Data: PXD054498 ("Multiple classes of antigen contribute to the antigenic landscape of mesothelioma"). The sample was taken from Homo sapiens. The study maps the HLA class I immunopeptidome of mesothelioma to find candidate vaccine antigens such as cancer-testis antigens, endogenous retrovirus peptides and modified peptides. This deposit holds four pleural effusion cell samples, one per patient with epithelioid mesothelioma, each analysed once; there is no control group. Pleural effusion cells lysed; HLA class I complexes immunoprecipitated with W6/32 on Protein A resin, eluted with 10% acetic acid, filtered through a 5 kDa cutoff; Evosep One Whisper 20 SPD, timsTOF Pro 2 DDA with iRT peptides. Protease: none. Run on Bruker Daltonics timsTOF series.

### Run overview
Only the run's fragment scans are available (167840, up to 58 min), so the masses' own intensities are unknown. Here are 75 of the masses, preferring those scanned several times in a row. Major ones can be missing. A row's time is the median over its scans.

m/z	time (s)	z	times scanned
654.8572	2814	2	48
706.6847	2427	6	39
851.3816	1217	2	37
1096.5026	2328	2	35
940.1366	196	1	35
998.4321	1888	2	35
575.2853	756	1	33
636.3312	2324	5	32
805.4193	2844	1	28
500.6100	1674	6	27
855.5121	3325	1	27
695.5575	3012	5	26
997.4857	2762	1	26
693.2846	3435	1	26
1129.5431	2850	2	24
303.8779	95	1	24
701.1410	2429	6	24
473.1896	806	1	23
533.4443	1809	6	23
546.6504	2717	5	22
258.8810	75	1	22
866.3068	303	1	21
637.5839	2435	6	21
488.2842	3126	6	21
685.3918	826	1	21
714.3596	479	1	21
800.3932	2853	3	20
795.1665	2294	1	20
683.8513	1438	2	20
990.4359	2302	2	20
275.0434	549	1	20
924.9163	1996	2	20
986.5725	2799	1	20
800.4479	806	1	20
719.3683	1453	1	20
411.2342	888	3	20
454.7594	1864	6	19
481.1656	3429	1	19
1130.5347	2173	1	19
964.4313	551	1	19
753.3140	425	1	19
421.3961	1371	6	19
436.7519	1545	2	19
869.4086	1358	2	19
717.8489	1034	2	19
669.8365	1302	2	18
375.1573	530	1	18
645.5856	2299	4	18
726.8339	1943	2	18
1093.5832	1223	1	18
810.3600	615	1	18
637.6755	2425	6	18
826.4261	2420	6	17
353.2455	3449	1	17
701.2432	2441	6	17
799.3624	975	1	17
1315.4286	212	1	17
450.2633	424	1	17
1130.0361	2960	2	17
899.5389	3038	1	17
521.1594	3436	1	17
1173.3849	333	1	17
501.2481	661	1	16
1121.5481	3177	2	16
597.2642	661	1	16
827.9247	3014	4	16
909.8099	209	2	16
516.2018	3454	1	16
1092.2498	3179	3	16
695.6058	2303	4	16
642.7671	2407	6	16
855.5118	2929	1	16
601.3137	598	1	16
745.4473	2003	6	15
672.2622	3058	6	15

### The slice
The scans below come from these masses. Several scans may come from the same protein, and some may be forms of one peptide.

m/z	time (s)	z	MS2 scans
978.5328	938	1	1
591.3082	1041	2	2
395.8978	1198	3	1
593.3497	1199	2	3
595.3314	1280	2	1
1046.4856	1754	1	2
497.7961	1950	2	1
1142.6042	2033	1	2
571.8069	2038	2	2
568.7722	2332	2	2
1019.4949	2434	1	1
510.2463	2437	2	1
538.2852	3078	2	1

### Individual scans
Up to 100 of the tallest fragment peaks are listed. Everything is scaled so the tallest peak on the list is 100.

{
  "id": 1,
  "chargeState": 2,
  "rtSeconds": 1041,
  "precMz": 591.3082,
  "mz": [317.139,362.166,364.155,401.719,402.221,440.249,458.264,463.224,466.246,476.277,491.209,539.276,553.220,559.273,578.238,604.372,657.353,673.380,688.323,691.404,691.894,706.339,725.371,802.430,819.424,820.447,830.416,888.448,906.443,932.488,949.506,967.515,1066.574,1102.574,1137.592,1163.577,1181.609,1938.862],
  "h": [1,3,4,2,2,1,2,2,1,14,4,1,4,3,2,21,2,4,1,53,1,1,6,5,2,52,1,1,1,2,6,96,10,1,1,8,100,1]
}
Peak assignments: 476.277 = y4; 604.372 = y5 +K; 691.404 = y6 +S; 820.447 = y7 +E; 967.515 = y8 +F; 1066.574 = y9 +V; 362.166 = b3 +DVF; 491.209 = b4 +E; 578.238 = b5 +S; 706.339 = b6 +K; 819.424 = b7 +L; 906.443 = b8 +S; 458.264 = y4-H2O; 673.380 = y6-H2O; 802.430 = y7-H2O; 401.719 = y7-H2O++; 402.221 = y7-NH3++; 949.506 = y8-H2O; 688.323 = b6-H2O; 888.448 = b8-H2O; 1181.609 = parent
Proposed peptide: DVFESKLSTR - confident, 99%

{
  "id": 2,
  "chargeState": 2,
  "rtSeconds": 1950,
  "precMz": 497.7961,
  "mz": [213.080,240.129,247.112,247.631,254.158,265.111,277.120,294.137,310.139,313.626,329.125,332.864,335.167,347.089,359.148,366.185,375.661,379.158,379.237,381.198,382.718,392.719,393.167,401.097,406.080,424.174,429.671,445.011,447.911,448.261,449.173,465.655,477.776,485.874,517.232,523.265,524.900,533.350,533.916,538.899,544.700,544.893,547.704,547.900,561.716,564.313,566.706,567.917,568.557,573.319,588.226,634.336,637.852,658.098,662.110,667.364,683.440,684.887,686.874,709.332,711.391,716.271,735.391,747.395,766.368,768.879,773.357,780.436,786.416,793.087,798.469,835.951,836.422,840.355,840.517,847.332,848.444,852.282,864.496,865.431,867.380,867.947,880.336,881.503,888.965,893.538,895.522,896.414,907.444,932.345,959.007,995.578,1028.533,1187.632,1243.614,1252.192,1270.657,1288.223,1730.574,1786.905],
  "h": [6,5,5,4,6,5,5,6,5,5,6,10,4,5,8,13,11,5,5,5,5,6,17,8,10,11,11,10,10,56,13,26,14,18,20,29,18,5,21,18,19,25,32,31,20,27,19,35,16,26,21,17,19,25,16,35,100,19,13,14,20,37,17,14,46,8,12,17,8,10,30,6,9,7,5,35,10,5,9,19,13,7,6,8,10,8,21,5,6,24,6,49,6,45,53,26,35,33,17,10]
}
Peak assignments: 683.440 = y6; 798.469 = y7 +D; 895.522 = y8 +P; 448.261 = y8++; 735.391 = b7; 294.137 = b3-H2O
Proposed peptide: VPDPNVIKL - fairly confident, 90%

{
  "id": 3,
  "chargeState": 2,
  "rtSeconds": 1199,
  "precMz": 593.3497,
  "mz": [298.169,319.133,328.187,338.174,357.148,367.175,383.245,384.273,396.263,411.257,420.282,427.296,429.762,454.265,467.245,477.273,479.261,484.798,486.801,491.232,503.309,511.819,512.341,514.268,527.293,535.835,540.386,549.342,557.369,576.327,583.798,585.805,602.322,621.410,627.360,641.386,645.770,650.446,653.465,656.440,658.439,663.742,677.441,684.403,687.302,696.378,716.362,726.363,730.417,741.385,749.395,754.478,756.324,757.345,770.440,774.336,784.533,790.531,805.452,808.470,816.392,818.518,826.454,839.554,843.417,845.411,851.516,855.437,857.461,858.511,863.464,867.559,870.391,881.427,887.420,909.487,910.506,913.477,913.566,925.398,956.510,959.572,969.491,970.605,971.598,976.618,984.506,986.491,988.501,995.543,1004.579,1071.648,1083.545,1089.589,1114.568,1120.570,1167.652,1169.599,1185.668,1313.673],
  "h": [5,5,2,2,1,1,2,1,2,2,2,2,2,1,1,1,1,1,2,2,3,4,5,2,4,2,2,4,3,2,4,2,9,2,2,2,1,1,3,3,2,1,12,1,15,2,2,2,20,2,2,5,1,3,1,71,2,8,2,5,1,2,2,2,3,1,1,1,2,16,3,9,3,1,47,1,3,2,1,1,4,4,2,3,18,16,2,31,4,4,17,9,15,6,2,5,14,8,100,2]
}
Peak assignments: 319.133 = y2 +HY; 602.322 = y5 +GLI; 730.417 = y6 +K; 858.511 = y7 +K; 429.762 = y7++; 971.598 = y8 +I; 535.835 = y9++ +V; 328.187 = b3 +DVI; 641.386 = b6 +KKG; 754.478 = b7 +L; 867.559 = b8 +I; 527.293 = y4-H2O; 839.554 = a8
Proposed peptide: DVIKKGLIHY - fairly confident, 90%

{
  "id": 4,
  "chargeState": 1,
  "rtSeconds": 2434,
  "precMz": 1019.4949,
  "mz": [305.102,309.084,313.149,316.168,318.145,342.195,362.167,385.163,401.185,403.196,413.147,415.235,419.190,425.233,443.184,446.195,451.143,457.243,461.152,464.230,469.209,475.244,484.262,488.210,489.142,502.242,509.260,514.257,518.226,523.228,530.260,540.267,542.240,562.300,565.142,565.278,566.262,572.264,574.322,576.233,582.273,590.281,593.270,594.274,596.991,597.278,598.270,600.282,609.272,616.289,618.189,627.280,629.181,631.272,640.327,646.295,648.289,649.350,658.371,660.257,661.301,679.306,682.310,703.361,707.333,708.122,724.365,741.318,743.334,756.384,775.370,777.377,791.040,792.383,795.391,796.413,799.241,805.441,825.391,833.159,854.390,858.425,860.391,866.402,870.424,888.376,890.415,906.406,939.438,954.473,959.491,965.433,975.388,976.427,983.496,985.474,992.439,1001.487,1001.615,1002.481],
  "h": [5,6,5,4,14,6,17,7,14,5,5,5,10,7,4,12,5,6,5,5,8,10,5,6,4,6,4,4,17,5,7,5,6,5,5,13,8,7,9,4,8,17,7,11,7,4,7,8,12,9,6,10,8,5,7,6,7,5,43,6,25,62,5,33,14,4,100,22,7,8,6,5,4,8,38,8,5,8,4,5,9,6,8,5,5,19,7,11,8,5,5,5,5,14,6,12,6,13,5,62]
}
Peak assignments: 540.267 = y4; 724.365 = y6 +PS; 795.391 = y7 +A; 627.280 = b6; 741.318 = b7 +N; 888.376 = b8 +F; 523.228 = y4-NH3; 707.333 = y6-NH3; 777.377 = y7-H2O; 609.272 = b6-H2O; 860.391 = a8; 1001.487 = parent-H2O; 1002.481 = parent-NH3; 403.196 = internal APSF; 446.195 = internal PSFN; 593.270 = internal PSFNF
Proposed peptide: SHAPSFNFL - fairly confident, 95%

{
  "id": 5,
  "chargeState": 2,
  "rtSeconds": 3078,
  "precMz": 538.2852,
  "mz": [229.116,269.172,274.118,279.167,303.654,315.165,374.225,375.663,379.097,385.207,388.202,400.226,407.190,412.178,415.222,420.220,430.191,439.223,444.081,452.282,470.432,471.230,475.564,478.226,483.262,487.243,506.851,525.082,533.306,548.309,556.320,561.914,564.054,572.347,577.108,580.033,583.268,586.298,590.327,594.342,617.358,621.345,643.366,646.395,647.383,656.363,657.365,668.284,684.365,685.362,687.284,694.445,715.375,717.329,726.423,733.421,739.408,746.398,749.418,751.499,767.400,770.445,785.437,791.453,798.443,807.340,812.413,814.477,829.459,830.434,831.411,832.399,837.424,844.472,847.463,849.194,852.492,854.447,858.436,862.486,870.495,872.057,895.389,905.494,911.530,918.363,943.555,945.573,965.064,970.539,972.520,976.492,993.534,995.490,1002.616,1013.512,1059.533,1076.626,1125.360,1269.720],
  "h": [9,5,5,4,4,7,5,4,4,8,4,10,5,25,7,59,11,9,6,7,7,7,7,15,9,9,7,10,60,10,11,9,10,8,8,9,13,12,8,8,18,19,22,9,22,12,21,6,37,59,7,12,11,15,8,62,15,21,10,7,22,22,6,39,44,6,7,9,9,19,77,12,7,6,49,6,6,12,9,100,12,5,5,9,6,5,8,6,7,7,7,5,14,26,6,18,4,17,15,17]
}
Peak assignments: 420.220 = y3 +KSW; 533.306 = y4 +I; 646.395 = y5 +L; 733.421 = y6 +S; 847.463 = y7 +N; 229.116 = b2 +DL; 430.191 = b4 +NS; 656.363 = b6 +LI; 274.118 = y2-H2O; 829.459 = y7-H2O; 830.434 = y7-NH3; 415.222 = y7-H2O++; 412.178 = b4-H2O; 854.447 = b8-NH3; 315.165 = a3
Proposed peptide: DLNSLIKSW - fairly confident, 90%

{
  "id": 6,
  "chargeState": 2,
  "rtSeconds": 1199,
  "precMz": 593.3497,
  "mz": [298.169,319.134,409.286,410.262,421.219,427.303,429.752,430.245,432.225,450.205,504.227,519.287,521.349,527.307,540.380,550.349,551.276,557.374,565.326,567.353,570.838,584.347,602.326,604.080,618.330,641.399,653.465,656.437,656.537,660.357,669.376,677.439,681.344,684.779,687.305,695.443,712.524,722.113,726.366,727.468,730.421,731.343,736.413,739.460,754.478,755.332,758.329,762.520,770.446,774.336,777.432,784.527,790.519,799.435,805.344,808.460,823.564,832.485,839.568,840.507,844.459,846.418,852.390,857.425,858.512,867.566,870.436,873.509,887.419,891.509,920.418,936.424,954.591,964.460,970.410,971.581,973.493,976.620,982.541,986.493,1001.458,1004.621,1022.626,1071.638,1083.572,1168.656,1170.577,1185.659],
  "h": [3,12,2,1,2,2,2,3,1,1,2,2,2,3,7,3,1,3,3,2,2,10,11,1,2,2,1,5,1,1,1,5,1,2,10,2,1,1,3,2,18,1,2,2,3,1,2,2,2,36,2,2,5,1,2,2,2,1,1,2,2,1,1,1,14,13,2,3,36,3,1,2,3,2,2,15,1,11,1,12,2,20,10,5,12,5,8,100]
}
The same precursor as scan 3 and at about the same time. Shared peaks include that scan's b7, b8, y2, y5, y6, y7, y7++ and y8.
Peak assignments: 319.134 = y2 +HY; 432.225 = y3 +I; 602.326 = y5 +GL; 730.421 = y6 +K; 858.512 = y7 +K; 429.752 = y7++; 971.581 = y8 +I; 641.399 = b6; 754.478 = b7 +L; 867.566 = b8 +I; 1004.621 = b9 +H; 954.591 = y8-NH3; 527.307 = y9-NH3++; 567.353 = b5-NH3; 839.568 = a8; 976.620 = a9; 584.347 = parent-H2O++; 427.303 = internal IKKG
Proposed peptide: DVIKKGLIHY - confident, 99%

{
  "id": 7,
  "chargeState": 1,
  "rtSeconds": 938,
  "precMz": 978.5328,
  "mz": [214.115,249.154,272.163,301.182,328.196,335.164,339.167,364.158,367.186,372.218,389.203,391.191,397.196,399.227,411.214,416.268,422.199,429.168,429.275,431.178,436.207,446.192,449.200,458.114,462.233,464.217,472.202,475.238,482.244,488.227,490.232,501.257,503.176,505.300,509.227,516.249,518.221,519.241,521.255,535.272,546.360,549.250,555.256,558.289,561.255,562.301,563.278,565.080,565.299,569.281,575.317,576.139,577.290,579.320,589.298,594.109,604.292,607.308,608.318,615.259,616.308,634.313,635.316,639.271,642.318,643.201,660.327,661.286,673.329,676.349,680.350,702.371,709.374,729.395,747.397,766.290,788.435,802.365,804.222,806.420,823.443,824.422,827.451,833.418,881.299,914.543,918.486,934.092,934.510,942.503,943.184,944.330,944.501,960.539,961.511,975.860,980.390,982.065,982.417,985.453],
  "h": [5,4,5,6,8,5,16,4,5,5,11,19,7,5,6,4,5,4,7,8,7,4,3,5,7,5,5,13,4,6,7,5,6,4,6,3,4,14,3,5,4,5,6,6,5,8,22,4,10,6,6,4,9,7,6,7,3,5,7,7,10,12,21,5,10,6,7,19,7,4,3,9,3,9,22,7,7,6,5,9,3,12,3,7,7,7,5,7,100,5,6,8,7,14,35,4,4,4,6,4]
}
Peak assignments: 579.320 = y5; 563.278 = b5; 634.313 = b6 +A; 747.397 = b7 +I; 399.227 = y4-NH3; 562.301 = y5-NH3; 616.308 = b6-H2O; 729.395 = b7-H2O; 961.511 = parent-NH3
Proposed peptide: TAVQYAIGR - confident, 99%

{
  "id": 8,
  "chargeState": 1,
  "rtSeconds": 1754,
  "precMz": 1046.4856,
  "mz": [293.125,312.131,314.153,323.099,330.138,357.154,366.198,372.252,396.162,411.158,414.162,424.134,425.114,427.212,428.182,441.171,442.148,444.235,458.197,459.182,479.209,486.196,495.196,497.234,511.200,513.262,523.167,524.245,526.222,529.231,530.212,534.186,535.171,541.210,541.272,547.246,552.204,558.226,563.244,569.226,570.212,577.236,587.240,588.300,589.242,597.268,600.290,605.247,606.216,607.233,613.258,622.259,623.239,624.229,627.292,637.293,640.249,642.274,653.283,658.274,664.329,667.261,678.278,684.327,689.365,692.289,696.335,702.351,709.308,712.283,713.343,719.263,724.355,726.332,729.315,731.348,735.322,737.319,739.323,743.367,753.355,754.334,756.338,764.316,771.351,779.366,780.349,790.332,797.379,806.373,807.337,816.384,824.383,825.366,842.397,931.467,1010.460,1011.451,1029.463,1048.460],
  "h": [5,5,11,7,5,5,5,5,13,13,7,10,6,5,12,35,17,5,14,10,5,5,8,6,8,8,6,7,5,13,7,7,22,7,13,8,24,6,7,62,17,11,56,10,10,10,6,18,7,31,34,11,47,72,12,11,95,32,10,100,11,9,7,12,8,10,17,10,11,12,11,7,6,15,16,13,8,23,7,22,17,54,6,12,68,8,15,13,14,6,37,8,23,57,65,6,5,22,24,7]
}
Peak assignments: 588.300 = y5; 702.351 = y6 +N; 816.384 = y7 +N; 459.182 = b4; 587.240 = b5 +Q; 658.274 = b6 +A; 771.351 = b7 +L; 842.397 = b8 +A; 441.171 = b4-H2O; 442.148 = b4-NH3; 569.226 = b5-H2O; 570.212 = b5-NH3; 640.249 = b6-H2O; 753.355 = b7-H2O; 754.334 = b7-NH3; 824.383 = b8-H2O; 825.366 = b8-NH3; 743.367 = a7; 1029.463 = parent-NH3; 312.131 = internal TNN-H2O; 330.138 = internal TNN; 357.154 = internal NNQ; 428.182 = internal NNQA; 458.197 = internal TNNQ
Proposed peptide: ETNNQALAW - confident, 99%

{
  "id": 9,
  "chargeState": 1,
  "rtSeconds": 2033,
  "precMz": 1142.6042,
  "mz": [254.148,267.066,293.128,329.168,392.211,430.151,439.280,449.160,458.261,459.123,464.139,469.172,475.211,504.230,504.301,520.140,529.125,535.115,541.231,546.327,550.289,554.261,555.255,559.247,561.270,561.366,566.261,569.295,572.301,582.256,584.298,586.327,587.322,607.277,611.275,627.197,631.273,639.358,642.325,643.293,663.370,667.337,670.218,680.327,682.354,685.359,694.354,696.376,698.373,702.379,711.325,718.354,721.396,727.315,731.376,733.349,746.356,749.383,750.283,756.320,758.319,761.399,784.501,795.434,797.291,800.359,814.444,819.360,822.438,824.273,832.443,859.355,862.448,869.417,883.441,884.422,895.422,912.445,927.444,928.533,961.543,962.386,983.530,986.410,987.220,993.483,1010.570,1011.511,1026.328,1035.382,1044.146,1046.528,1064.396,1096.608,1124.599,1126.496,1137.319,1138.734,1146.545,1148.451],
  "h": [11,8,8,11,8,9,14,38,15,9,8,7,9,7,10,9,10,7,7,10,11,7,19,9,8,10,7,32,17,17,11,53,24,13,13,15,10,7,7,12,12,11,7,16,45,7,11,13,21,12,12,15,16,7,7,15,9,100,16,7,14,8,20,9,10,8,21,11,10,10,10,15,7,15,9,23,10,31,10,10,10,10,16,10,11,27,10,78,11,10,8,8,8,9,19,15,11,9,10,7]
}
Peak assignments: 685.359 = y5; 458.261 = b4; 586.327 = b5 +Q; 749.383 = b6 +Y; 912.445 = b7 +Y; 1011.511 = b8 +V; 1010.570 = y8-NH3; 569.295 = b5-NH3; 731.376 = b6-H2O; 895.422 = b7-NH3; 721.396 = a6; 983.530 = a8; 1124.599 = parent-H2O; 554.261 = internal QYYV; 587.322 = b5 isotope
Proposed peptide: DTIKQYYVL - confident, 99%

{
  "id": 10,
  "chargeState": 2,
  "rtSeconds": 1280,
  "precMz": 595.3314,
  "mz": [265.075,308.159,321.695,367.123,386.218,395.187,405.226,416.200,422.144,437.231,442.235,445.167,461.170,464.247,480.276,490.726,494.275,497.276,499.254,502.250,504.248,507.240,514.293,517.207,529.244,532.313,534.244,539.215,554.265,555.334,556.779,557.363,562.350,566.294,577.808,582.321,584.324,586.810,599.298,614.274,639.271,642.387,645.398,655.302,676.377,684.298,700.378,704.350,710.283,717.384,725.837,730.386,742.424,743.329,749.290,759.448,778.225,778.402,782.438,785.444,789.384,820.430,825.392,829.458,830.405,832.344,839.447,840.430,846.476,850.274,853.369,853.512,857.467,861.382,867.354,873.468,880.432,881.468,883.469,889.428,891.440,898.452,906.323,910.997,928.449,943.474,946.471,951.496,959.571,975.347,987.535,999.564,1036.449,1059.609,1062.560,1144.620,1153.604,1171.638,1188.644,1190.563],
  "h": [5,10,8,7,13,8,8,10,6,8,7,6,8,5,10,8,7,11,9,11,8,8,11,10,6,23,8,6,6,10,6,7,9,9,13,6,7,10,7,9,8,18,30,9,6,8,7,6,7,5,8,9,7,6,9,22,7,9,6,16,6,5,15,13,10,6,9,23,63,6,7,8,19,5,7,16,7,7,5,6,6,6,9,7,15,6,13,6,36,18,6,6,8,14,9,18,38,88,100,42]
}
Peak assignments: 532.313 = y4; 645.398 = y5 +L; 759.448 = y6 +N; 846.476 = y7 +S; 959.571 = y8 +I; 480.276 = y8++; 857.467 = b8; 386.218 = y3-H2O; 742.424 = y6-NH3; 829.458 = y7-NH3; 839.447 = b8-H2O; 840.430 = b8-NH3; 586.810 = parent-NH3++
Proposed peptide: ETISNLKAKW - confident, 99%

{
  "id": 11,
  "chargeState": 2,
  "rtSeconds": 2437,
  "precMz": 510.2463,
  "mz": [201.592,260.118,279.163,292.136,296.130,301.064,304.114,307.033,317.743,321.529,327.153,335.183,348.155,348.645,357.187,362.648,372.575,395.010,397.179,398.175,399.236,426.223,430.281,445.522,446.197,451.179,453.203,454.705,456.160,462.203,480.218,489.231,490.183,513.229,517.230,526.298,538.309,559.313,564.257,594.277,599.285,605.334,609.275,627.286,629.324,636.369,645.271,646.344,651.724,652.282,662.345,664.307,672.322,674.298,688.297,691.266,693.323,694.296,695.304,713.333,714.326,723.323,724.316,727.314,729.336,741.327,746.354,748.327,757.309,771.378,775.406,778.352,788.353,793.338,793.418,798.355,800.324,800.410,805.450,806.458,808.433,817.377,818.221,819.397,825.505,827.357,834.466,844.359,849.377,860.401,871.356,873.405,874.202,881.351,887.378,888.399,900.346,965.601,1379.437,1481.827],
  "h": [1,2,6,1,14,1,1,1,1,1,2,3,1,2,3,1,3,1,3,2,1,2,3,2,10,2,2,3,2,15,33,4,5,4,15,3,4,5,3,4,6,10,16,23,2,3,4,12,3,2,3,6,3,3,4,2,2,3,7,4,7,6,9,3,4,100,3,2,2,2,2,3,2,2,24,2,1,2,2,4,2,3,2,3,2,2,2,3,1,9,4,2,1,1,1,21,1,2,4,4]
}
Peak assignments: 279.163 = y2 +FL; 296.130 = b3 +SHA; 480.218 = b5 +PS; 627.286 = b6 +F; 741.327 = b7 +N; 888.399 = b8 +F; 462.203 = b5-H2O; 609.275 = b6-H2O; 723.323 = b7-H2O; 362.648 = b7-NH3++; 871.356 = b8-NH3; 599.285 = a6; 713.333 = a7; 860.401 = a8; 446.197 = internal PSFN
Proposed peptide: SHAPSFNFL - fairly confident, 95%

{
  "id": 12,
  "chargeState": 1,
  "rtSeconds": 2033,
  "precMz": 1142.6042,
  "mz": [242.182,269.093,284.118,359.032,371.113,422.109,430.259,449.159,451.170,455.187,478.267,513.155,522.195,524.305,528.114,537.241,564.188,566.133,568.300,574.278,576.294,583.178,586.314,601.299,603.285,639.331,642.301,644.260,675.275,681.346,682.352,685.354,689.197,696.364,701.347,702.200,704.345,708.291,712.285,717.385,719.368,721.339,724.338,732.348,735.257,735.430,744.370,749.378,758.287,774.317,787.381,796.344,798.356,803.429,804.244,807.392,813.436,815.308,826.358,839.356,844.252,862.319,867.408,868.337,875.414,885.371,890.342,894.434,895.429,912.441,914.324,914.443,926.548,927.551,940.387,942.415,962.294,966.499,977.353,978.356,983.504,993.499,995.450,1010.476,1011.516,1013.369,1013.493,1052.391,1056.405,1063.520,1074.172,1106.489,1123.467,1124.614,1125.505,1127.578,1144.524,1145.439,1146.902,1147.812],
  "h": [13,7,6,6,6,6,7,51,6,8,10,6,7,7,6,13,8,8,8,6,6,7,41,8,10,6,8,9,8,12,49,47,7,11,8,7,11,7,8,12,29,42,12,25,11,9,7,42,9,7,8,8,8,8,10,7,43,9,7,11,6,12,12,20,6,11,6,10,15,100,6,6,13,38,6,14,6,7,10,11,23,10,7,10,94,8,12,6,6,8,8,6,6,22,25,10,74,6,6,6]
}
Same precursor as scan 9 and at about the same time. Shared peaks include that scan's b5, b6, b7, b8 and y5.
Peak assignments: 685.354 = y5; 813.436 = y6 +K; 926.548 = y7 +I; 586.314 = b5; 749.378 = b6 +Y; 912.441 = b7 +Y; 1011.516 = b8 +V; 568.300 = b5-H2O; 732.348 = b6-NH3; 894.434 = b7-H2O; 895.429 = b7-NH3; 993.499 = b8-H2O; 983.504 = a8; 1124.614 = parent-H2O; 455.187 = internal QYY
Proposed peptide: DTIKQYYVL - confident, 99%

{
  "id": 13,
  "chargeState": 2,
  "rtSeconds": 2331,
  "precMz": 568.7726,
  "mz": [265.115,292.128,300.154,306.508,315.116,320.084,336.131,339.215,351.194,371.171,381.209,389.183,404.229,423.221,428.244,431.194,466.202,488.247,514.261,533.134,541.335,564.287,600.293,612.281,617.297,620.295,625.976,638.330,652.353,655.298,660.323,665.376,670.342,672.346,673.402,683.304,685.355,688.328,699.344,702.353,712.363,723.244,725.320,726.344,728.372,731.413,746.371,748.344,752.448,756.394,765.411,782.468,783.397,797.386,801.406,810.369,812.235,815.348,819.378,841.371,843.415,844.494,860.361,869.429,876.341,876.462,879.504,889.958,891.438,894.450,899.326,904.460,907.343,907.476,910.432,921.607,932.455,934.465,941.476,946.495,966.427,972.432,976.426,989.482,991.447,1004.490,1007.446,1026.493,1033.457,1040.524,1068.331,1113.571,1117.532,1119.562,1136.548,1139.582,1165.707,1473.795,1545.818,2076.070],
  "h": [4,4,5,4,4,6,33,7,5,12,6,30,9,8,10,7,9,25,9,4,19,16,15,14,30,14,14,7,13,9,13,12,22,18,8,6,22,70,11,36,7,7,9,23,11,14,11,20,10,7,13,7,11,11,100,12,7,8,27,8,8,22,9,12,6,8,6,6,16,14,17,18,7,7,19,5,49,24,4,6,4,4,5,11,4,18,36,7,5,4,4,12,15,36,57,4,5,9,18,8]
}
Peak assignments: 336.131 = y2 +MW; 748.344 = y6; 876.462 = y7 +K; 389.183 = b3 +MEK; 488.247 = b4 +V; 617.297 = b5 +E; 688.328 = b6 +A; 801.406 = b7 +I; 932.455 = b8 +M; 371.171 = b3-H2O; 300.154 = b5-H2O++; 670.342 = b6-H2O; 783.397 = b7-H2O; 904.460 = a8; 1136.548 = parent; 428.244 = internal KVEA
Proposed peptide: MEKVEAIMW - confident, 99%

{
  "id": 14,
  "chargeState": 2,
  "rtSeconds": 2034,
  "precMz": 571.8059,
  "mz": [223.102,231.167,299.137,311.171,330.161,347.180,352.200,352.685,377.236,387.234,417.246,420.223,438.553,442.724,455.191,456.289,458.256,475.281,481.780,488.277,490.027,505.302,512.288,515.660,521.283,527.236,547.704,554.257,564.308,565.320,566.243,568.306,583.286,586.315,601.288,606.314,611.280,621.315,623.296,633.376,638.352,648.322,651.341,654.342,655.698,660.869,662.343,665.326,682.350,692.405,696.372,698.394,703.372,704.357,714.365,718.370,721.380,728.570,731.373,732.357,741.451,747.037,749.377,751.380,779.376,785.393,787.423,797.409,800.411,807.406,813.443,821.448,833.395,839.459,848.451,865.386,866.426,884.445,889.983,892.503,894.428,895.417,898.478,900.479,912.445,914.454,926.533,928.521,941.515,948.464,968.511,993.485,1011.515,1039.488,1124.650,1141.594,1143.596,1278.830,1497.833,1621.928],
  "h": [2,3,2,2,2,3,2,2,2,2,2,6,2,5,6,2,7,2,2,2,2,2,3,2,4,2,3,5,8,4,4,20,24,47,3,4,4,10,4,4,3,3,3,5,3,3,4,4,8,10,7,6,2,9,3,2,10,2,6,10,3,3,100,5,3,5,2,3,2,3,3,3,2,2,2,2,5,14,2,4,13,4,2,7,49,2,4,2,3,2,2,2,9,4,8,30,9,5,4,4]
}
Same neutral mass as scan 9, in a different charge state and at about the same time. The peaks in common include that scan's b4, b5, b6, b7 and b8.
Peak assignments: 231.167 = y2 +VL; 813.443 = y6; 926.533 = y7 +I; 330.161 = b3 +DTI; 458.256 = b4 +K; 586.315 = b5 +Q; 749.377 = b6 +Y; 912.445 = b7 +Y; 1011.515 = b8 +V; 505.302 = y8-H2O++; 568.306 = b5-H2O; 731.373 = b6-H2O; 732.357 = b6-NH3; 894.428 = b7-H2O; 895.417 = b7-NH3; 993.485 = b8-H2O; 721.380 = a6; 884.445 = a7; 420.223 = internal KQY; 455.191 = internal QYY; 554.257 = internal QYYV; 583.286 = internal KQYY
Proposed peptide: DTIKQYYVL - confident, 99%

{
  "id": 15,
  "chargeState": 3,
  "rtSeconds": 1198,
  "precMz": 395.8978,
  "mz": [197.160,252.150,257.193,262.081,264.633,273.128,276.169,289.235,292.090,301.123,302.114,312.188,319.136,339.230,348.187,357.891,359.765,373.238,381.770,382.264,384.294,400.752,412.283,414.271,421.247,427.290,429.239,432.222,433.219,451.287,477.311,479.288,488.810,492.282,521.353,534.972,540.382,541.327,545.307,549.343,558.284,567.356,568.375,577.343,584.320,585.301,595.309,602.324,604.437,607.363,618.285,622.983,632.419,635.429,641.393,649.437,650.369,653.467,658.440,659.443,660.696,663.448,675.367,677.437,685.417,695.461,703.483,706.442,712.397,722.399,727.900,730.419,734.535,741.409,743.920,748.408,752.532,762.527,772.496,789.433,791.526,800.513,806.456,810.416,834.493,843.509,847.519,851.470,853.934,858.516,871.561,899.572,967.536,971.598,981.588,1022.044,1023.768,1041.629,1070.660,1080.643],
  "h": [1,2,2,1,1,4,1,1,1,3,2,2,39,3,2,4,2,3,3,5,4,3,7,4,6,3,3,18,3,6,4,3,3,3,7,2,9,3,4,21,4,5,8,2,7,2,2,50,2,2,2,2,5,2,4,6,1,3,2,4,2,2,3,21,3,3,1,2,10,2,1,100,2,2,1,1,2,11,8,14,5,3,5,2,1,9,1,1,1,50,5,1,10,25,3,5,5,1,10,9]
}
The same neutral mass as scan 3, in a different charge state and at about the same time. Recurring here: scan 3's b6, y2, y5, y6, y7 and y8.
Peak assignments: 319.136 = y2 +HY; 432.222 = y3 +I; 545.307 = y4 +L; 602.324 = y5 +G; 730.419 = y6 +K; 858.516 = y7 +K; 971.598 = y8 +I; 1070.660 = y9 +V; 641.393 = b6; 301.123 = y2-H2O; 421.247 = y7-NH3++; 567.356 = b5-NH3; 257.193 = internal KK; 412.283 = internal KGLI; 433.219 = y3 isotope
Proposed peptide: DVIKKGLIHY - fairly confident, 90%

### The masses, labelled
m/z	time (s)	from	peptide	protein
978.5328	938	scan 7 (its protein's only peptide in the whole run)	TAVQYAIGR	CSTF1 (rests on one peptide)
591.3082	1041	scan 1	DVFESKLSTR	GIMAP6
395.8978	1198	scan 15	DVIKKGLIHY	DYNC2H1
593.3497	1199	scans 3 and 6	DVIKKGLIHY	DYNC2H1
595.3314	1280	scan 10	ETISNLKAKW	DYNC2H1
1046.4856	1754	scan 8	ETNNQALAW	GIMAP6
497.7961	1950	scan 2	VPDPNVIKL	DDX19A (or a close relative)
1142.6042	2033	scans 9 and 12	DTIKQYYVL	DDX19A (or a close relative)
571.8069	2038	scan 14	DTIKQYYVL	DDX19A (or a close relative)
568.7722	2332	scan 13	MEKVEAIMW	GIMAP6
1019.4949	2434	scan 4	SHAPSFNFL	FBXO30
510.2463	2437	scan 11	SHAPSFNFL	FBXO30
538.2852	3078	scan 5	DLNSLIKSW	DYNC2H1

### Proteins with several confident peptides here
- Scans 1, 8 and 13: 3 peptides of GTPase IMAP family member 6 (GIMAP6, Q6P9H5). These scans cover residues 64-73, 179-187 and 216-224 of its 292 residues.
- Scans 2, 9, 12 and 14: 2 peptides of ATP-dependent RNA helicase DDX19A (DDX19A, Q9NUU7). These scans cover residues 288-296 and 304-312 of its 478 residues. Each could also come from a close relative.
- Scans 3, 5, 6, 10 and 15: 3 peptides of Cytoplasmic dynein 2 heavy chain 1 (DYNC2H1, Q8NCM8). These scans cover residues 1006-1015, 2121-2129 and 2609-2618 of its 4307 residues.